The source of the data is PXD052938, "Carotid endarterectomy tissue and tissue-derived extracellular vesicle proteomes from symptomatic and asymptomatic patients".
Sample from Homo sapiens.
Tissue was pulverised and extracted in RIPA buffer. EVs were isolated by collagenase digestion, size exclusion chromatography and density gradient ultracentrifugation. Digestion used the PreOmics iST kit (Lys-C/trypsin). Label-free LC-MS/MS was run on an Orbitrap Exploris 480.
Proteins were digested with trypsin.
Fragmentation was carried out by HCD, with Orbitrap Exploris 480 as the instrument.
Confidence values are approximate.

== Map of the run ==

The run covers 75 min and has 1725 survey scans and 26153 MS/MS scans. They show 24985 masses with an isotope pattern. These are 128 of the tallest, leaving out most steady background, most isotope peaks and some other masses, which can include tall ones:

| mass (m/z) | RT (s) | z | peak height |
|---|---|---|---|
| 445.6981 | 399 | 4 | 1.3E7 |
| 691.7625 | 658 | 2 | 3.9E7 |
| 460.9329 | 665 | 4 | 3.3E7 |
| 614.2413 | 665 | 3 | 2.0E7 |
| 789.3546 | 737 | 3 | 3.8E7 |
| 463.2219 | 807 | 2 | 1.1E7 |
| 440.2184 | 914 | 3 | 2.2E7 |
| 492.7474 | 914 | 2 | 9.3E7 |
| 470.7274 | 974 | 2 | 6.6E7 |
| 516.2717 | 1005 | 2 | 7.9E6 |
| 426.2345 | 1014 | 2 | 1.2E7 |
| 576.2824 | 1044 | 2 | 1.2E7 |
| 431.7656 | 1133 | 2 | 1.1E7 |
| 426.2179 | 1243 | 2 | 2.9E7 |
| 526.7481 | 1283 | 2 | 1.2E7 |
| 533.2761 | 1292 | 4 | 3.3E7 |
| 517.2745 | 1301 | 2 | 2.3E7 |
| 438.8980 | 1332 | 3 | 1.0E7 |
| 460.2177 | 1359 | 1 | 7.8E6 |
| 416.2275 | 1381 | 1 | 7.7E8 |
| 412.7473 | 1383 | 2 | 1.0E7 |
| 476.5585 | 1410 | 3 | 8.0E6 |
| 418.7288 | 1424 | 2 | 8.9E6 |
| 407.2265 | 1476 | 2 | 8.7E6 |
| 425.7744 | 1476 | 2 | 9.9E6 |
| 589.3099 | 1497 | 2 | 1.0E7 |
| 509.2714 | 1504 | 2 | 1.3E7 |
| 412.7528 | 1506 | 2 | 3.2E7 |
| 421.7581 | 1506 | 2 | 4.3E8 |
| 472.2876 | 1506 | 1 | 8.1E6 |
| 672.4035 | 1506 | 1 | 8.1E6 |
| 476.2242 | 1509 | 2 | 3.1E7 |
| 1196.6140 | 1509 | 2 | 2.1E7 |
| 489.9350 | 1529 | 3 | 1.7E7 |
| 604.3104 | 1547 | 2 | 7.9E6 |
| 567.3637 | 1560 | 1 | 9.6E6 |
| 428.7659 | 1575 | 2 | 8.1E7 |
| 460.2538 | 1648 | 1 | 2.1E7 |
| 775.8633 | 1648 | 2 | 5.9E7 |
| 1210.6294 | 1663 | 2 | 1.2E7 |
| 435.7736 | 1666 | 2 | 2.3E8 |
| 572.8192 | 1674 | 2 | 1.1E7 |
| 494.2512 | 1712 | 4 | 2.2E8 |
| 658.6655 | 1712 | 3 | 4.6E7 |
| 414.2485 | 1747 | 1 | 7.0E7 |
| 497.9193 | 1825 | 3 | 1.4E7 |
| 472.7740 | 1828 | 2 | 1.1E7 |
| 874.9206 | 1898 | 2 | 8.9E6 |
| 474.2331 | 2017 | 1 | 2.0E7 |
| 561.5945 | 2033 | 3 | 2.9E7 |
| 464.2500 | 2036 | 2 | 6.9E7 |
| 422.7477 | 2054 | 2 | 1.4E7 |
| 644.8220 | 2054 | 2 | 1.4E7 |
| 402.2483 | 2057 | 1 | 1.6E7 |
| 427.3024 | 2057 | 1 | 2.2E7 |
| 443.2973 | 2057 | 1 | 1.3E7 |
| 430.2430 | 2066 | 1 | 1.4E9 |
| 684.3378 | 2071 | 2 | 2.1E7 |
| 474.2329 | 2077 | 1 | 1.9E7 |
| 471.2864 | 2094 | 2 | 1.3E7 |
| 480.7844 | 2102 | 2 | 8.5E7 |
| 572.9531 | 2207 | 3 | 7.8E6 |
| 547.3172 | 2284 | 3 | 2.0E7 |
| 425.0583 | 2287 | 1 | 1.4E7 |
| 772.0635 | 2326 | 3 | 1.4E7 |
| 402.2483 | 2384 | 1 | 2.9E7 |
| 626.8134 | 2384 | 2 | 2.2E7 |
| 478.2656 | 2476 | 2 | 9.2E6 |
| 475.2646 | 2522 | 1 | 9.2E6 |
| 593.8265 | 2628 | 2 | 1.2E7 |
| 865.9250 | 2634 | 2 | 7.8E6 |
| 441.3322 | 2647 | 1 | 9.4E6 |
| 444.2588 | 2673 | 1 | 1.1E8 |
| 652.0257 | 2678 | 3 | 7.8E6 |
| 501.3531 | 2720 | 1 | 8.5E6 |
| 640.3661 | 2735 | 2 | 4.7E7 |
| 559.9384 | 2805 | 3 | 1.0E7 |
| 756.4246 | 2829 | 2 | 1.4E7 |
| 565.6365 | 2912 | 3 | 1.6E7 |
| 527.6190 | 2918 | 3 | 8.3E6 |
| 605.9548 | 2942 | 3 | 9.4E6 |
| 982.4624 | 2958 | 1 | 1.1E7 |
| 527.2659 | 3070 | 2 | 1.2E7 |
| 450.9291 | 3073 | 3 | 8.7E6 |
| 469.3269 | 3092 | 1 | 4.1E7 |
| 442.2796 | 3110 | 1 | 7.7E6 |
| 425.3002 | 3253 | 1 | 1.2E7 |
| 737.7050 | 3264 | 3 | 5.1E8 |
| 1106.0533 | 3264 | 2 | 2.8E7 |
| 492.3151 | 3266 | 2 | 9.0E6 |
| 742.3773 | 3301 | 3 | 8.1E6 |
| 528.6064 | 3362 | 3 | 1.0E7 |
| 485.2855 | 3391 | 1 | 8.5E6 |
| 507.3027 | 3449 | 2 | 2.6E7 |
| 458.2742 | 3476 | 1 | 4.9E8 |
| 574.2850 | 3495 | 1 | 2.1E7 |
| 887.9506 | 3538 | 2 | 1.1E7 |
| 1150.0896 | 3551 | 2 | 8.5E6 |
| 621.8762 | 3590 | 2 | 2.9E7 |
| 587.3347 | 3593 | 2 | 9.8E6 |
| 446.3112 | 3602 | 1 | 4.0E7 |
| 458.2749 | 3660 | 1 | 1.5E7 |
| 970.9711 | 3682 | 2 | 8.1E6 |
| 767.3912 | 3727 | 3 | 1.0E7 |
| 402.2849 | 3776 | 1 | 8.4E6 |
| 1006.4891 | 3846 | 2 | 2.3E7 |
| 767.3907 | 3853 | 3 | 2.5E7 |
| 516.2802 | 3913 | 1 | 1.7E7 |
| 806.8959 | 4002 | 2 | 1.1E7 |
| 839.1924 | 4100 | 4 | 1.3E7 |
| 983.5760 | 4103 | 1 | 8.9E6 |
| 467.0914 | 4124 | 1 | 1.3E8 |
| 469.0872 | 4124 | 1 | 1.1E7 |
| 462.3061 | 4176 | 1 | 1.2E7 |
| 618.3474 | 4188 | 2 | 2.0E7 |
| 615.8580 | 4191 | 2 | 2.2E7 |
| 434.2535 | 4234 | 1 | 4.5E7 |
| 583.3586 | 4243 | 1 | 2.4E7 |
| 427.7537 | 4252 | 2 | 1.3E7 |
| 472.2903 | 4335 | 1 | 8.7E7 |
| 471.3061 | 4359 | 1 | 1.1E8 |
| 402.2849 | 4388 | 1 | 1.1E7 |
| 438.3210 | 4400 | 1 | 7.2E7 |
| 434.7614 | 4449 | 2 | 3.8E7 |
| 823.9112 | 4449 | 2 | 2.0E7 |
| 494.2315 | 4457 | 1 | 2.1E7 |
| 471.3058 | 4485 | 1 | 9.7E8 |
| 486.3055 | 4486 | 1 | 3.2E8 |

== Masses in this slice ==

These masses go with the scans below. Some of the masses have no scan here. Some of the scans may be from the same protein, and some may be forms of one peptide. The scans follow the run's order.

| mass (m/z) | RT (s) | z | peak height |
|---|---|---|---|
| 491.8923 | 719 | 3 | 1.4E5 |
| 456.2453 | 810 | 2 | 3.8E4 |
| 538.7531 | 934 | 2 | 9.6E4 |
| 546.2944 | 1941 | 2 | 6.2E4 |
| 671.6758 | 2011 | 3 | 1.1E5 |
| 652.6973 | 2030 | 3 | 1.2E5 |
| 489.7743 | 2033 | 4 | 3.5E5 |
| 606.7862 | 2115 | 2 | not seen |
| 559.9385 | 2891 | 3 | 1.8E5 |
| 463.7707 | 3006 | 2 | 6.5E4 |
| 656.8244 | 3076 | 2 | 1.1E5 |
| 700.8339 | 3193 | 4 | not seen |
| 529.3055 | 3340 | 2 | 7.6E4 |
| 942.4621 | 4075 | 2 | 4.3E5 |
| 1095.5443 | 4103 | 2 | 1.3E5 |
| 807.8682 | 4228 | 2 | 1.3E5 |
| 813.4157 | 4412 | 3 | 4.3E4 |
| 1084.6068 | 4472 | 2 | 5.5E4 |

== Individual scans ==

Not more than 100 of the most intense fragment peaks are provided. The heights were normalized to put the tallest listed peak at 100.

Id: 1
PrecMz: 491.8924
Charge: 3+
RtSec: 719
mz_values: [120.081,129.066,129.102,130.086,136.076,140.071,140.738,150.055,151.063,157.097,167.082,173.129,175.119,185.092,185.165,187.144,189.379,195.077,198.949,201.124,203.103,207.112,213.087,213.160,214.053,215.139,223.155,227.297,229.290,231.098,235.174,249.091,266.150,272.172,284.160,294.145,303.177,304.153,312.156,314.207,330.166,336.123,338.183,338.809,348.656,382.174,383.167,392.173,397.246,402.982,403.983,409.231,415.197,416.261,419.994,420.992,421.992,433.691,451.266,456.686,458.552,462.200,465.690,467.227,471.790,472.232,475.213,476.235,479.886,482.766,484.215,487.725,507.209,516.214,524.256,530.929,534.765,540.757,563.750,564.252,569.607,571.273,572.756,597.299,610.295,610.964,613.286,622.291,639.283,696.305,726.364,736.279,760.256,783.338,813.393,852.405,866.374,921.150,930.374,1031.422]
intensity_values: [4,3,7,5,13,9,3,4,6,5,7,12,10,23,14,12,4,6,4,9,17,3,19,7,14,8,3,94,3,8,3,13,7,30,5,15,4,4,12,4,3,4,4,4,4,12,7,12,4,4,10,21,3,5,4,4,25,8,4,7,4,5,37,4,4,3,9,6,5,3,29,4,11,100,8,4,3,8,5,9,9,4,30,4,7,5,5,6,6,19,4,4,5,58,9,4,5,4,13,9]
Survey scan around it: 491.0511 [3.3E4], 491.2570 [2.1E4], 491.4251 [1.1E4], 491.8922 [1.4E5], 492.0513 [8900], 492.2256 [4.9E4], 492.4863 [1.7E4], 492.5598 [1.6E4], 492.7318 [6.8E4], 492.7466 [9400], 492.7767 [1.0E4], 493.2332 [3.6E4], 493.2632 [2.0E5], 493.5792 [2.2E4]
Annotated peaks:
  175.12 y1
  272.17 y2
  409.23 y3
  524.26 y4
  639.28 y5
  696.31 y6
  348.66 y6++
  783.34 y7
  392.17 y7++
  930.37 y8
  465.69 y8++
  1031.42 y9
  516.21 y9++
  572.76 y10++
  382.17 y10+++
  622.29 y11++
  415.20 y11+++
  231.10 b2
  330.17 b3
  383.17 y7-H2O++
  866.37 y8-CH4SO
  433.69 y8-CH4SO++
  456.69 y8-H2O++
  484.22 y9-CH4SO++
  507.21 y9-H2O++
  540.76 y10-CH4SO++
  563.75 y10-H2O++
  613.29 y11-H2O++
  213.09 b2-H2O
  312.16 b3-H2O
  203.10 a2
  173.13 int. TV-CO
  185.17 int. VI-CO
  187.14 int. IT-CO
  201.12 int. TV
  213.16 int. VI
  215.14 int. IT
  249.09 int. TM(ox)
  314.21 int. TVI
  336.12 int. TM(ox)S
Likeliest peptide: ETVITM(ox)SGDDHPR, very high
From: Prolow-density lipoprotein receptor-related protein 1 (LRP1, Q07954)

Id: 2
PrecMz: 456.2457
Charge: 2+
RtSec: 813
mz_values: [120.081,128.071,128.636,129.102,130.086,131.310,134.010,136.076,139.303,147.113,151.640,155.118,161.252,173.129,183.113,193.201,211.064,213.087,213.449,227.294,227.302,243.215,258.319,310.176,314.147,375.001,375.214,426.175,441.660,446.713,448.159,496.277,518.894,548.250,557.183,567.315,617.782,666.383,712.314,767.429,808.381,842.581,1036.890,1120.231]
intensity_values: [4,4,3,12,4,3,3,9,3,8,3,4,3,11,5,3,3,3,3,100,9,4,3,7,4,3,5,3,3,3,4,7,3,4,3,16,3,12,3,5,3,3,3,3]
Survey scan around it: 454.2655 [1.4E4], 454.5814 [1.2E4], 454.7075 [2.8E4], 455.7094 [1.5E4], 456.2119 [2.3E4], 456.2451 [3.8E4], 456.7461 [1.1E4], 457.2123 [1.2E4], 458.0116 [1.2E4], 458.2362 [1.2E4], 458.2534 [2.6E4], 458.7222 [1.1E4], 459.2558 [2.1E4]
Annotated peaks:
  147.11 y1
  310.18 y2
  496.28 y4
  567.32 y5
  666.38 y6
  767.43 y7
  129.10 y1-H2O
  130.09 y1-NH3
  375.21 y7-H2O++
  136.08 immonium Y
Likeliest peptide: GSTVASVYK, very high
From: Serum paraoxonase/arylesterase 1 (PON1, P27169)

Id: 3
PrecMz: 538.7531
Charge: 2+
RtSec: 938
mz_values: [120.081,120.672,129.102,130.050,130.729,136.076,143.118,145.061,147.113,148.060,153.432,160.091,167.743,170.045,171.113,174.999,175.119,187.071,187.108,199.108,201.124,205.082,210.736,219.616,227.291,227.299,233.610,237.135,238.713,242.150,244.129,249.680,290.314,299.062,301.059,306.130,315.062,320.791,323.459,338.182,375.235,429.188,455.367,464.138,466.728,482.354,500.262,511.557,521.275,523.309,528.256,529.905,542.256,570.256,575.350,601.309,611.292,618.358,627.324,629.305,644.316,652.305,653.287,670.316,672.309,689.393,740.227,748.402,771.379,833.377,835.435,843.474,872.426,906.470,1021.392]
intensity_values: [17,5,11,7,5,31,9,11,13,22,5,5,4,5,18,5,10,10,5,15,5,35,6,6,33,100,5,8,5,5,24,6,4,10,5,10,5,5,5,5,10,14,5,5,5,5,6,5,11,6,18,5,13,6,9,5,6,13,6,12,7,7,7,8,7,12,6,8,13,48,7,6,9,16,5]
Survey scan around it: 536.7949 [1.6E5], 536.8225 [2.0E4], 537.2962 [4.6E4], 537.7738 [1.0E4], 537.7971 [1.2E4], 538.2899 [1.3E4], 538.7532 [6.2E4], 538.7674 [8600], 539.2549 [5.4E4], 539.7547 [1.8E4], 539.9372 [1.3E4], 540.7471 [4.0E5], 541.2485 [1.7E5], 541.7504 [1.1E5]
Annotated peaks:
  148.06 y1
  205.08 y2
  306.13 y3
  542.26 y5
  670.32 y6
  833.38 y7
  466.73 y8++
  145.06 b2
  244.13 b3
  672.31 b6
  771.38 b7
  872.43 b8
  130.05 y1-H2O
  187.07 y2-H2O
  652.31 y6-H2O
  653.29 y6-NH3
  644.32 a6
  338.18 int. HVT
  429.19 int. YQH
  528.26 int. VYQH
  136.08 immonium Y
Likeliest peptide: SGVYQHVTGE, very high
From: Cathepsin B (CTSB, P07858)

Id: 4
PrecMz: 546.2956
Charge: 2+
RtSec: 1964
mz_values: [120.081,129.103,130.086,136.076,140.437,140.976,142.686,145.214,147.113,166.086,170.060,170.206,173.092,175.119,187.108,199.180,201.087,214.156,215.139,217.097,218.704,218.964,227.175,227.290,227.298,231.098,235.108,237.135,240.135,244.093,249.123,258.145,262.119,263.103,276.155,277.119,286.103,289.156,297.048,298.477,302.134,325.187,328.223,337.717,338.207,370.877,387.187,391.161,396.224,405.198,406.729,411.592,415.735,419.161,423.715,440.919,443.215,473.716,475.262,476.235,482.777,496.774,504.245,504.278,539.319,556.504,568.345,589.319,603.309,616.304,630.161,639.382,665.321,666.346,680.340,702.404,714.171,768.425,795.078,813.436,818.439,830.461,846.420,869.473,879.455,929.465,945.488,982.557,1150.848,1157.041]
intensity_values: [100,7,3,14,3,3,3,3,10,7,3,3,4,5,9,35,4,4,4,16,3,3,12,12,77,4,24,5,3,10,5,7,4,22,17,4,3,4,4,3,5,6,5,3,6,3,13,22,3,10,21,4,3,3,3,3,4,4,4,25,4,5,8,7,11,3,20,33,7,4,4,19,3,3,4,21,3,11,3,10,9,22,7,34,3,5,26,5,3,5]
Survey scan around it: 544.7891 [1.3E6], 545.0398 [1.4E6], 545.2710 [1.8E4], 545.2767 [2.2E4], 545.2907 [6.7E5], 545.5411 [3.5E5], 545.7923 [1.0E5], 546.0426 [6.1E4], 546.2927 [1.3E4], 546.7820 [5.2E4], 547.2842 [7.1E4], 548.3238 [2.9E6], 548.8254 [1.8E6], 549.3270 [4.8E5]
Annotated peaks:
  147.11 y1
  276.16 y2
  830.46 y7
  415.74 y7++
  262.12 b2
  589.32 b5
  702.40 b6
  945.49 b8
  129.10 y1-H2O
  130.09 y1-NH3
  258.15 y2-H2O
  813.44 y7-NH3
  406.73 y7-H2O++
  120.08 immonium F
Likeliest peptide: NFQKAINEK, high
From: Complement C4-A (C4A, P0C0L4) (or a close relative)

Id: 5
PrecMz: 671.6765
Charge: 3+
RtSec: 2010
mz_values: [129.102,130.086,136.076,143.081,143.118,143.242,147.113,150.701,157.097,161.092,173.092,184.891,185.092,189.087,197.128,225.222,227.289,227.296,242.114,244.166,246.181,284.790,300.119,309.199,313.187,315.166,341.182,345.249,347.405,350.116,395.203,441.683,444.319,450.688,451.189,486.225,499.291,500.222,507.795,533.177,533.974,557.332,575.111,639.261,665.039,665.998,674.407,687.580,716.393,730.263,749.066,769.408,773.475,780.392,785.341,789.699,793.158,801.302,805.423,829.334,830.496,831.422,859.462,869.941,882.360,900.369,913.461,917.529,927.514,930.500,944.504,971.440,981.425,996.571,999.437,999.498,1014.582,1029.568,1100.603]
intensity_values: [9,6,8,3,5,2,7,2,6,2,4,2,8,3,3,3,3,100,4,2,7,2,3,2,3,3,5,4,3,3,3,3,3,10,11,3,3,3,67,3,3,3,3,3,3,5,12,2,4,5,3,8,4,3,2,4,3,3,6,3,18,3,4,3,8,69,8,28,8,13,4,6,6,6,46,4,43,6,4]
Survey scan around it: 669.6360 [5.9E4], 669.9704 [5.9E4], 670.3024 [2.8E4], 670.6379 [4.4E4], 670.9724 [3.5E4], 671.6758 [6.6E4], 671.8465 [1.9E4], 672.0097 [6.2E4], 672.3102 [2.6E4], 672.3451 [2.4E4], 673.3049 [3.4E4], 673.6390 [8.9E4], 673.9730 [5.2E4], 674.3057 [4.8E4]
Annotated peaks:
  147.11 y1
  246.18 y2
  345.25 y3
  444.32 y4
  674.41 y6
  773.48 y7
  830.50 y8
  917.53 y9
  1014.58 y10
  507.80 y10++
  557.33 y11++
  395.20 b4
  785.34 b8
  900.37 b9
  450.69 b9++
  999.44 b10
  500.22 b10++
  129.10 y1-H2O
  130.09 y1-NH3
  996.57 y10-H2O
  882.36 b9-H2O
  441.68 b9-H2O++
  981.43 b10-H2O
  143.12 a2
  971.44 a10
  666.00 precursor-NH3+++
  157.10 int. GV
  161.09 int. TS-CO
  185.09 int. PS
  189.09 int. TS
  197.13 int. VP
  242.11 int. PSG
  341.18 int. VPSG
  451.19 b9++ isotope
Likeliest peptide: VASHTSDSDVPSGVTEVVVK, very high
From: Clusterin (CLU, P10909)

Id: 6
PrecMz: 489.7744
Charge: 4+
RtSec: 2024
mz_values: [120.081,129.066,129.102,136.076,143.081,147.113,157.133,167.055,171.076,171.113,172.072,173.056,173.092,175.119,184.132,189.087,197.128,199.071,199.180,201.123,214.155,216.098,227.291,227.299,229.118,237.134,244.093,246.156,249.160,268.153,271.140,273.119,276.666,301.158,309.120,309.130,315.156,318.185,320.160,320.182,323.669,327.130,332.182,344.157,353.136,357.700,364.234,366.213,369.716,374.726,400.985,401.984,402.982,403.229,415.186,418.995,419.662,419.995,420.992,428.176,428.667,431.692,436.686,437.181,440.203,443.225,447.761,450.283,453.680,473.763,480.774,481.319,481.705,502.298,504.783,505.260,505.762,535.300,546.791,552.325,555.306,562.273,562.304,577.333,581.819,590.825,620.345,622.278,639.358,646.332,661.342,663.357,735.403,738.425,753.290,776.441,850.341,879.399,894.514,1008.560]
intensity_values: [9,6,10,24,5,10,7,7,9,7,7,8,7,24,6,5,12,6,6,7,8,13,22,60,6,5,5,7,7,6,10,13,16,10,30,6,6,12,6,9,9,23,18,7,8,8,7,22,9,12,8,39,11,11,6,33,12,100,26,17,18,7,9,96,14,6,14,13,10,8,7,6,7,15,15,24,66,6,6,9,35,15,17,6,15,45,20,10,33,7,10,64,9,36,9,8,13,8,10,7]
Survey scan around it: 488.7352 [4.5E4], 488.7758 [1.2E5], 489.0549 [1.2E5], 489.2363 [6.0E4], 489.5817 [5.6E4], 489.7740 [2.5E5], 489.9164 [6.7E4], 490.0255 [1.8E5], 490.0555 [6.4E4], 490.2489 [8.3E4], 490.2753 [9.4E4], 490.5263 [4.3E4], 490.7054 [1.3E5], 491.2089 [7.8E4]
Annotated peaks:
  175.12 y1
  403.23 y3
  502.30 y4
  639.36 y5
  320.18 y5++
  738.43 y6
  369.72 y6++
  894.51 y8
  447.76 y8++
  1008.56 y9
  504.78 y9++
  555.31 y10++
  590.83 y11++
  364.23 b3
  535.30 b5
  268.15 b5++
  663.36 b6
  332.18 b6++
  776.44 b7
  273.12 y2-NH3
  546.79 y10-NH3++
  581.82 y11-H2O++
  646.33 b6-NH3
  323.67 b6-NH3++
  199.18 a2
  271.14 int. NGV
  309.13 int. HGN
  344.16 int. ATNG
Likeliest peptide: IIHGNQIATNGVVHVIDR, very high
From: Periostin (POSTN, Q15063)

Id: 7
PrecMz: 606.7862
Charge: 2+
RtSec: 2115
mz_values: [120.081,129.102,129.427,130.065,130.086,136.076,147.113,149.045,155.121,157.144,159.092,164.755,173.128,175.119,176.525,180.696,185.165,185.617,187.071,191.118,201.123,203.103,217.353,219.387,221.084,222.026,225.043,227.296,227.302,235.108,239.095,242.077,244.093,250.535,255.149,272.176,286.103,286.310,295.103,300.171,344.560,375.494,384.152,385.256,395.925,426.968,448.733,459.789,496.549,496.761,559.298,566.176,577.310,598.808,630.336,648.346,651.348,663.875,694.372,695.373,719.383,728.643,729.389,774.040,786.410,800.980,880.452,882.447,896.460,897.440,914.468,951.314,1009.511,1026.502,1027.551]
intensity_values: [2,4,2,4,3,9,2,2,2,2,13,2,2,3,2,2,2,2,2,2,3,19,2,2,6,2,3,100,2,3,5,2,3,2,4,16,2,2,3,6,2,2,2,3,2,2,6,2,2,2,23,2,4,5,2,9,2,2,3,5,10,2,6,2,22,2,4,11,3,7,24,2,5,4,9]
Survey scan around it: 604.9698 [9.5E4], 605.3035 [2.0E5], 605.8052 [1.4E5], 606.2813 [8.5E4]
Annotated peaks:
  175.12 y1
  577.31 y4
  648.35 y5
  719.38 y6
  882.45 y7
  1026.50 y9
  187.07 b2
  244.09 b3
  559.30 y4-H2O
  630.34 y5-H2O
  136.08 immonium Y
  159.09 immonium W
Likeliest peptide: ADGSYAAW(ox)LSR, moderate
From: Complement C4-A (C4A, P0C0L4) (or a close relative), if the peptide is right

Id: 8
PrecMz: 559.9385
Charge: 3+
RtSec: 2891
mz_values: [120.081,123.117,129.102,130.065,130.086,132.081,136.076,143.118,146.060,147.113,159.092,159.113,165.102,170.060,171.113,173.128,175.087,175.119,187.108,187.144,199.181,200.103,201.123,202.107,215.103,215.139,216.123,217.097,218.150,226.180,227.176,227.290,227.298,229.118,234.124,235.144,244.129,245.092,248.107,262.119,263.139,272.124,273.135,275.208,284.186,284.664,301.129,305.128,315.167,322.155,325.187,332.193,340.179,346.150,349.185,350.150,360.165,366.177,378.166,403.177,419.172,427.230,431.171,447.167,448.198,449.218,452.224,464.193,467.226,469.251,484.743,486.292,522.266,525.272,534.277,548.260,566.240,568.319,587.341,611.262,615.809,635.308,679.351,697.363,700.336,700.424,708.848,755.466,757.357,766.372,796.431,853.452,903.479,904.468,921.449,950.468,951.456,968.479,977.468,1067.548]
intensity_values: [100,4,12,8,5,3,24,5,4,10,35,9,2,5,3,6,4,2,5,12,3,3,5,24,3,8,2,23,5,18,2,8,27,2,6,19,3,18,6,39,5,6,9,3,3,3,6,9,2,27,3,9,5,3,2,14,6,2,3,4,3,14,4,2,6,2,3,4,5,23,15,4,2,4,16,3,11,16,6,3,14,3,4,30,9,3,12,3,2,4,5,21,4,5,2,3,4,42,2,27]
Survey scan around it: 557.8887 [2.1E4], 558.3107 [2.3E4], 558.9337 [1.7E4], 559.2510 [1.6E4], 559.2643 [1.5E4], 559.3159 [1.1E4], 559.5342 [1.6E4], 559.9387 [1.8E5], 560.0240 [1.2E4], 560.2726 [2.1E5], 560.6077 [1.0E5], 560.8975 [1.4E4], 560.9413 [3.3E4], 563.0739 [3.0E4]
Annotated peaks:
  147.11 y1
  218.15 y2
  332.19 y3
  469.25 y4
  568.32 y5
  284.66 y5++
  697.36 y6
  349.19 y6++
  796.43 y7
  853.45 y8
  427.23 y8++
  968.48 y9
  484.74 y9++
  1067.55 y10
  534.28 y10++
  615.81 y11++
  708.85 y12++
  262.12 b2
  448.20 b3
  611.26 b4
  129.10 y1-H2O
  130.09 y1-NH3
  201.12 y2-NH3
  315.17 y3-NH3
  452.22 y4-NH3
  679.35 y6-H2O
  340.18 y6-H2O++
  950.47 y9-H2O
  951.46 y9-NH3
  525.27 y10-H2O++
  700.34 y12-NH3++
  245.09 b2-NH3
  431.17 b3-NH3
  234.12 a2
  187.11 int. VD-CO
  215.10 int. VD
  229.12 int. VE
  235.14 int. YV-CO
  263.14 int. YV
  272.12 int. VDG
  273.14 int. NW-CO
  301.13 int. NW
  322.16 int. WY-CO
  350.15 int. WY
  366.18 int. EVH
  378.17 int. YVD
  449.22 int. WYV
  464.19 int. NWY
  120.08 immonium F
  136.08 immonium Y
  159.09 immonium W
Likeliest peptide: FNWYVDGVEVHNAK, very high
From: Immunoglobulin gamma-1 heavy chain (P0DOX5) (or a close relative)

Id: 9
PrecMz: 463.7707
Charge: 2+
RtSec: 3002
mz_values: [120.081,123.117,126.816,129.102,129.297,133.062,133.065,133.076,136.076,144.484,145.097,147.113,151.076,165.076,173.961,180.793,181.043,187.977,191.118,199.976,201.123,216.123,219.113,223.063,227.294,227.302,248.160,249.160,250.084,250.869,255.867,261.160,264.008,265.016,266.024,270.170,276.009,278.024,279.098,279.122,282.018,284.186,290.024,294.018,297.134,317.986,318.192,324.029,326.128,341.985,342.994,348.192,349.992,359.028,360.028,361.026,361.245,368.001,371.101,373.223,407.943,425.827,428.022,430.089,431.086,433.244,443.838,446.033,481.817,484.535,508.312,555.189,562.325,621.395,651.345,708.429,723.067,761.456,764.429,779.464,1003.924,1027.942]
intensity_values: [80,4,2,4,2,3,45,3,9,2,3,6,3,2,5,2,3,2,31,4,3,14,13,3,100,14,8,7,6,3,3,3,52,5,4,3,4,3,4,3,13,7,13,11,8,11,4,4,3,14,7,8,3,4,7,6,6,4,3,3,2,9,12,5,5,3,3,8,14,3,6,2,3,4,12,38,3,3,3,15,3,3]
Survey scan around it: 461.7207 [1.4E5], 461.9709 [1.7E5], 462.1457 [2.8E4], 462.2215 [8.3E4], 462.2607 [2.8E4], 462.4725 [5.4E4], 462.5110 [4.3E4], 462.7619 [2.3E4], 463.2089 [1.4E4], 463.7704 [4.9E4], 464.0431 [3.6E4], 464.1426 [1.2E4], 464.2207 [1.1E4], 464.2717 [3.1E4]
Annotated peaks:
  147.11 y1
  248.16 y2
  361.25 y3
  508.31 y4
  621.40 y5
  708.43 y6
  779.46 y7
  219.11 b2
  129.10 y1-H2O
  761.46 y7-H2O
  191.12 a2
  348.19 int. SIF
  120.08 immonium F
Likeliest peptide: FASIFLTK, very high
From: Immunoglobulin heavy constant mu (IGHM, P01871) (or a close relative)

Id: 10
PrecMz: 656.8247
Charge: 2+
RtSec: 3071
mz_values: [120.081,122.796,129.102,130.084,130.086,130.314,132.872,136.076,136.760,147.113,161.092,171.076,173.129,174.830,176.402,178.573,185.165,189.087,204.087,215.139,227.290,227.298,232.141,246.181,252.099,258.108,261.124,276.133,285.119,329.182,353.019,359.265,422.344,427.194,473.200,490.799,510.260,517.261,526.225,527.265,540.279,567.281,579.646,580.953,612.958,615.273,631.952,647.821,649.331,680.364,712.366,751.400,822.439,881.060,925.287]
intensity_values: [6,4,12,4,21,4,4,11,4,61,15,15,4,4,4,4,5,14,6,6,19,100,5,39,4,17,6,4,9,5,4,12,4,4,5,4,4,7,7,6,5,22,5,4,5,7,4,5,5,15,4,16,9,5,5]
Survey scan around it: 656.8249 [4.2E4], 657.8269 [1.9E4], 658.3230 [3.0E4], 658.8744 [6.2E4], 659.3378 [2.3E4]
Annotated peaks:
  147.11 y1
  246.18 y2
  359.27 y3
  510.26 y4
  567.28 y5
  680.36 y6
  751.40 y7
  822.44 y8
  189.09 b2
  129.10 y1-H2O
  130.09 y1-NH3
  171.08 b2-H2O
  258.11 b3-H2O
  473.20 b6-H2O
  615.27 b8-H2O
  161.09 a2
  647.82 precursor-H2O++
Likeliest peptide: STSGGTAALGC(triox)LVK, high
From: Immunoglobulin gamma-1 heavy chain (P0DOX5) (or a close relative)

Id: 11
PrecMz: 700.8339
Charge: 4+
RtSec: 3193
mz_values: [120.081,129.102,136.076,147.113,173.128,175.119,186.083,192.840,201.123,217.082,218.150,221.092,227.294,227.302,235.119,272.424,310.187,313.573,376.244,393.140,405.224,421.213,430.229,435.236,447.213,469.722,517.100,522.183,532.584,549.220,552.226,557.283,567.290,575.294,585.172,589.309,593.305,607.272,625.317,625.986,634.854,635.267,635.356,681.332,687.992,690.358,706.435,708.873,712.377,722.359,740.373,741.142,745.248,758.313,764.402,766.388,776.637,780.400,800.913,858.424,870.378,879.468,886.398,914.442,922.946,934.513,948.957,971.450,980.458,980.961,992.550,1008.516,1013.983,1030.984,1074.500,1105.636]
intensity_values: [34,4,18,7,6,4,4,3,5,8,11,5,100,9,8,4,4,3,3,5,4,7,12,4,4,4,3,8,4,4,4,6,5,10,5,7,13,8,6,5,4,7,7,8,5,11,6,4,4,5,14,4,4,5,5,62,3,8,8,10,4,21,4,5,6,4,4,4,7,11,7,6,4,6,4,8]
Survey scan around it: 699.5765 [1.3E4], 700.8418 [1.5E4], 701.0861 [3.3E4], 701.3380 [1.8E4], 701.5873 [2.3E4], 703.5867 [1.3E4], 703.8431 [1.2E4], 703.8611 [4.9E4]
Annotated peaks:
  147.11 y1
  218.15 y2
  430.23 y4
  567.29 y5
  681.33 y6
  780.40 y7
  879.47 y8
  992.55 y9
  1105.64 y10
  634.85 y11++
  800.91 y14++
  858.42 y15++
  922.95 y16++
  980.46 y17++
  1030.98 y18++
  235.12 b2
  405.22 b4
  593.31 b6
  740.37 b7
  421.21 b8++
  129.10 y1-H2O
  201.12 y2-NH3
  971.45 y17-H2O++
  575.29 b6-H2O
  722.36 b7-H2O
  469.72 b9-H2O++
  758.31 b14-NH3++
  712.38 a7
  217.08 int. TD
  120.08 immonium F
  136.08 immonium Y
  980.96 y17++ isotope
Likeliest peptide: PHGISTFTDEDNAM(ox)YLLVVNHPDAK, very high
From: Serum paraoxonase/arylesterase 1 (PON1, P27169)

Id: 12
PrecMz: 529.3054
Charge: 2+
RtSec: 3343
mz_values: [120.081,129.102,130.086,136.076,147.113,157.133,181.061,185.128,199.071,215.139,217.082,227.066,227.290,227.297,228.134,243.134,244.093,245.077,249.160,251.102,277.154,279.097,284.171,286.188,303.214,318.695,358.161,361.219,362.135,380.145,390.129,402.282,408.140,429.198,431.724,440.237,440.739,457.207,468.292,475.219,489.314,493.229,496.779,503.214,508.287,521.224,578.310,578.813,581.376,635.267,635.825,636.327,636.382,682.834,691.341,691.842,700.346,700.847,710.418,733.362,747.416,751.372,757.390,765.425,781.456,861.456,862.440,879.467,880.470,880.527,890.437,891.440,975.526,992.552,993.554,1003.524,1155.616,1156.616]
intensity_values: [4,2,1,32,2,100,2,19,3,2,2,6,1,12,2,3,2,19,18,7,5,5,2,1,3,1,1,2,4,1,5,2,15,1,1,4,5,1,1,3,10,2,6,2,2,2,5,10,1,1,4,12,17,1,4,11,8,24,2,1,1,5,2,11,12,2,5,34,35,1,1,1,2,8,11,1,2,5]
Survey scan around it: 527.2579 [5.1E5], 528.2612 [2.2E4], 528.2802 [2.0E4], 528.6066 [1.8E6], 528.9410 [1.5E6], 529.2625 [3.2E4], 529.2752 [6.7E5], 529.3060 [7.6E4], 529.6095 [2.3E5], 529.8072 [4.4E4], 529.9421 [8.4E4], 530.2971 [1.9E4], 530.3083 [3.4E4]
Annotated peaks:
  147.11 y1
  284.17 y2
  468.29 y4
  581.38 y5
  710.42 y6
  781.46 y7
  277.15 b2
  129.10 y1-H2O
  130.09 y1-NH3
  249.16 a2
  136.08 immonium Y
Likeliest peptide: YIAELLAHK, high
From: Serum paraoxonase/arylesterase 1 (PON1, P27169)

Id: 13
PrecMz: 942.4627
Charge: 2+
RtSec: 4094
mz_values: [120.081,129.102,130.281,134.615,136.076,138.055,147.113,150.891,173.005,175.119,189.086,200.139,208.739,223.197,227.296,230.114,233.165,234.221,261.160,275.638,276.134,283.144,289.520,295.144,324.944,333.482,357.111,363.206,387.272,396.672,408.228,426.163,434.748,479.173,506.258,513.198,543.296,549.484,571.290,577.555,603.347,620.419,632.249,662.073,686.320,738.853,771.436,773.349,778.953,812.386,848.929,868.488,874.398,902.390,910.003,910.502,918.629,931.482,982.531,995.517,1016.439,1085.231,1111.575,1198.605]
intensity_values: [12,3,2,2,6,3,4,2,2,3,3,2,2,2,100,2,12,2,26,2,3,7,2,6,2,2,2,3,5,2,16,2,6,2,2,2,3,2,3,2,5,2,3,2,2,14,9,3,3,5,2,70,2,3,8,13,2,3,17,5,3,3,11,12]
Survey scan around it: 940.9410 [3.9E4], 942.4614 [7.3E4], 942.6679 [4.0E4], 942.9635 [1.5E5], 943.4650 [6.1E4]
Annotated peaks:
  175.12 y1
  387.27 y3
  603.35 y5
  771.44 y7
  868.49 y8
  434.75 y8++
  982.53 y9
  1111.58 y10
  1198.61 y11
  738.85 y13++
  812.39 y14++
  261.16 b2
  408.23 b3
  571.29 b4
  686.32 b5
  773.35 b6
  902.39 b7
  1016.44 b8
  233.17 a2
  543.30 a4
  874.40 a7
  295.14 int. FF
  426.16 int. FYD
  513.20 int. FYDS
  120.08 immonium F
  136.08 immonium Y
Likeliest peptide: IFFYDSENPPASEVLR, very high
From: Serum paraoxonase/arylesterase 1 (PON1, P27169)

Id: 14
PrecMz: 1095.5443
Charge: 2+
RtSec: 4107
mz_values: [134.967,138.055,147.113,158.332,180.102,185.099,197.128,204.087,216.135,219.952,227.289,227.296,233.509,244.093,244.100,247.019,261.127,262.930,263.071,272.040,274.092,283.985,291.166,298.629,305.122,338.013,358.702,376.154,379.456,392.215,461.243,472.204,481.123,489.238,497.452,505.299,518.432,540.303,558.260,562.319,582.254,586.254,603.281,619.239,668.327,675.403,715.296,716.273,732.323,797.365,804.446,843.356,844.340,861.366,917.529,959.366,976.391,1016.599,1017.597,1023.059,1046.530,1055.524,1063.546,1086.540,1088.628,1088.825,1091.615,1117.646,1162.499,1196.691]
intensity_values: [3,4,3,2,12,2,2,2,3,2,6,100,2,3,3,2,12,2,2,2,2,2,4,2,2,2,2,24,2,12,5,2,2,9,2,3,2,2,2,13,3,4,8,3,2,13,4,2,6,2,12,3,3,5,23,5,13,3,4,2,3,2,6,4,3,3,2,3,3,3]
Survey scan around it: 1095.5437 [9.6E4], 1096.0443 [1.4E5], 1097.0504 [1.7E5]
Annotated peaks:
  147.11 y1
  291.17 y3
  392.22 y4
  505.30 y5
  562.32 y6
  675.40 y7
  804.45 y8
  917.53 y9
  1016.60 y10
  1117.65 y11
  261.13 b2
  376.15 b3
  489.24 b4
  603.28 b5
  732.32 b6
  861.37 b7
  976.39 b8
  216.14 y2-H2O
  1196.69 y12-H2O
  197.13 b2-CH4SO
  586.25 b5-NH3
  668.33 b6-CH4SO
  715.30 b6-NH3
  797.37 b7-CH4SO
  843.36 b7-H2O
  844.34 b7-NH3
  959.37 b8-NH3
  461.24 a4
  1063.55 precursor-CH4SO++
  1086.54 precursor-H2O++
  244.09 int. NE
  263.07 int. M(ox)D
  472.20 int. DLNE
  540.30 int. PTVLE
  1017.60 y10 isotope
Likeliest peptide: LM(ox)DLNEEDPTVLELGITGSK, very high
From: Serum paraoxonase/arylesterase 1 (PON1, P27169)

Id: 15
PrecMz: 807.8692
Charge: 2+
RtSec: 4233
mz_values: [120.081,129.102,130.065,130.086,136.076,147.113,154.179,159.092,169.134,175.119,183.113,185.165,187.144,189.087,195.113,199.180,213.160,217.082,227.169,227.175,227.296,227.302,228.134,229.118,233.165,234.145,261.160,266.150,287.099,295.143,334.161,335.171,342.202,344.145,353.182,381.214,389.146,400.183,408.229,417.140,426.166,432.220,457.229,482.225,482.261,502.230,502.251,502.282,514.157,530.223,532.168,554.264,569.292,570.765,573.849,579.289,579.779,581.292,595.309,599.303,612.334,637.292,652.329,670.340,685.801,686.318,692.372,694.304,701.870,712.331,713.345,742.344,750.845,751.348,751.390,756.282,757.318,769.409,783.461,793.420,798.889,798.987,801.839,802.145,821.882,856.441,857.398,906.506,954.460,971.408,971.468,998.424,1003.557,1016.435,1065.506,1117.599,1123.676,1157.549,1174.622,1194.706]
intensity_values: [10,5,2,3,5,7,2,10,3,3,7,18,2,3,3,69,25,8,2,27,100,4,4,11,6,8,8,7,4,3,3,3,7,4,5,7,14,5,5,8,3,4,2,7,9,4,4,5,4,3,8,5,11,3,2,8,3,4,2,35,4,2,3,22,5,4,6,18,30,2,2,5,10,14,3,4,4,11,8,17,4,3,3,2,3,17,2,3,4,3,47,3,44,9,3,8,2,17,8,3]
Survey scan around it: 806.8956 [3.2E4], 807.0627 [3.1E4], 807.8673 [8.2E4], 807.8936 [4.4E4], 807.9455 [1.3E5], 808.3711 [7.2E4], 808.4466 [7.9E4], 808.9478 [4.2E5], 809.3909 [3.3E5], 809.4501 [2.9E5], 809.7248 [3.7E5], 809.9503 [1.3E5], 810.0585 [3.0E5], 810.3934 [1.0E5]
Against scan 13, the neutral mass is about 269.19 Da lighter. Shared peaks include that scan's b2, b3, b5 and b8. Shifted by that mass: scan 13's y5 to 334.16 (y3 here), y7 to 502.25 (y5 here), y8 to 599.30 (y6 here), y9 to 713.35 (y7 here).
Annotated peaks:
  334.16 y3
  502.25 y5
  599.30 y6
  713.35 y7
  261.16 b2
  408.23 b3
  686.32 b5
  1016.44 b8
  229.12 y2-H2O
  581.29 y6-H2O
  998.42 b8-H2O
  233.17 a2
  120.08 immonium F
  136.08 immonium Y
Likeliest peptide: IFFYDSENPPASEV, high
From: Serum paraoxonase/arylesterase 1 (PON1, P27169)

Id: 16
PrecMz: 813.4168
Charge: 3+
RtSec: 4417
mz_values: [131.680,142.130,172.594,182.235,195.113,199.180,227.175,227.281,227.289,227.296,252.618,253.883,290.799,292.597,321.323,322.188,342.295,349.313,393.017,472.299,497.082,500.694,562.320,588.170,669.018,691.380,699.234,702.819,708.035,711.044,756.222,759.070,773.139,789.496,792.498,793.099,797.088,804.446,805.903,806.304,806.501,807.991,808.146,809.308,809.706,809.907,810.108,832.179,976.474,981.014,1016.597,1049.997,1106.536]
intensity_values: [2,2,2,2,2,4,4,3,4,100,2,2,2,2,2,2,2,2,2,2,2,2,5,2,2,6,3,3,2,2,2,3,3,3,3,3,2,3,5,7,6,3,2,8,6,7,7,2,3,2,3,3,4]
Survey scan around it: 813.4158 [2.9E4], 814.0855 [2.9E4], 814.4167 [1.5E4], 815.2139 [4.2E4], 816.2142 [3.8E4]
Annotated peaks:
  562.32 y6
  804.45 y8
  1016.60 y10
  976.47 y18++
  1050.00 y19++
  1106.54 y20++
  227.18 b2
  199.18 a2
Likeliest peptide: ILLM(ox)DLNEEDPTVLELGITGSK with a sodium ion in place of a proton (+21.982 Da); the site is not settled, low
From: Serum paraoxonase/arylesterase 1 (PON1, P27169), if the peptide is right

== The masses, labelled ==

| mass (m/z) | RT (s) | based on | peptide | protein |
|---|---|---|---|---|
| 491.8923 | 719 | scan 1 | ETVITM(ox)SGDDHPR | LRP1 |
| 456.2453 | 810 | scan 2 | GSTVASVYK | PON1 |
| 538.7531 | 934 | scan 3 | SGVYQHVTGE | CTSB |
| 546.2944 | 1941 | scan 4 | NFQKAINEK | C4A (or a close relative) |
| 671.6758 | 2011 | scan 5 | VASHTSDSDVPSGVTEVVVK | CLU |
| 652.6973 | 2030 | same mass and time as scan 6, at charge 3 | IIHGNQIATNGVVHVIDR | POSTN |
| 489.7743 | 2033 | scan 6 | IIHGNQIATNGVVHVIDR | POSTN |
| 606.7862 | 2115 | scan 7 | ADGSYAAW(ox)LSR (uncertain) | C4A (or a close relative), if the peptide is right |
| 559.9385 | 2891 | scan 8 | FNWYVDGVEVHNAK | Immunoglobulin gamma-1 heavy chain (P0DOX5) (or a close relative) |
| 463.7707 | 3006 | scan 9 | FASIFLTK | IGHM (or a close relative) |
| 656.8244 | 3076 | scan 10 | STSGGTAALGC(triox)LVK | Immunoglobulin gamma-1 heavy chain (P0DOX5) (or a close relative) |
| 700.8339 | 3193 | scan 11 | PHGISTFTDEDNAM(ox)YLLVVNHPDAK | PON1 |
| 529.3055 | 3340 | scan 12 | YIAELLAHK | PON1 |
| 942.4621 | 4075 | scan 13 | IFFYDSENPPASEVLR | PON1 |
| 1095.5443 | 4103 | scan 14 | LM(ox)DLNEEDPTVLELGITGSK | PON1 |
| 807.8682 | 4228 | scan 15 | IFFYDSENPPASEV | PON1 |
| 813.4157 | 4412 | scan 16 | ILLM(ox)DLNEEDPTVLELGITGSK with a sodium ion in place of a proton (+21.982 Da); the site is not settled (only a guess) | PON1, if the peptide is right |
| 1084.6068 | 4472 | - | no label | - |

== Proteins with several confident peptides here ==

- Scans 2, 11, 12, 13, 14 and 15: 6 peptides of Serum paraoxonase/arylesterase 1 (PON1, P27169). These scans cover residues 87-106, 114-138, 236-244, 291-306 and 330-338 of its 355 residues. Scan 16 may belong here too.
- Scans 8 and 10: 2 peptides of Immunoglobulin gamma-1 heavy chain (P0DOX5). These scans cover residues 136-149 and 277-290 of its 449 residues. Each could also come from a close relative.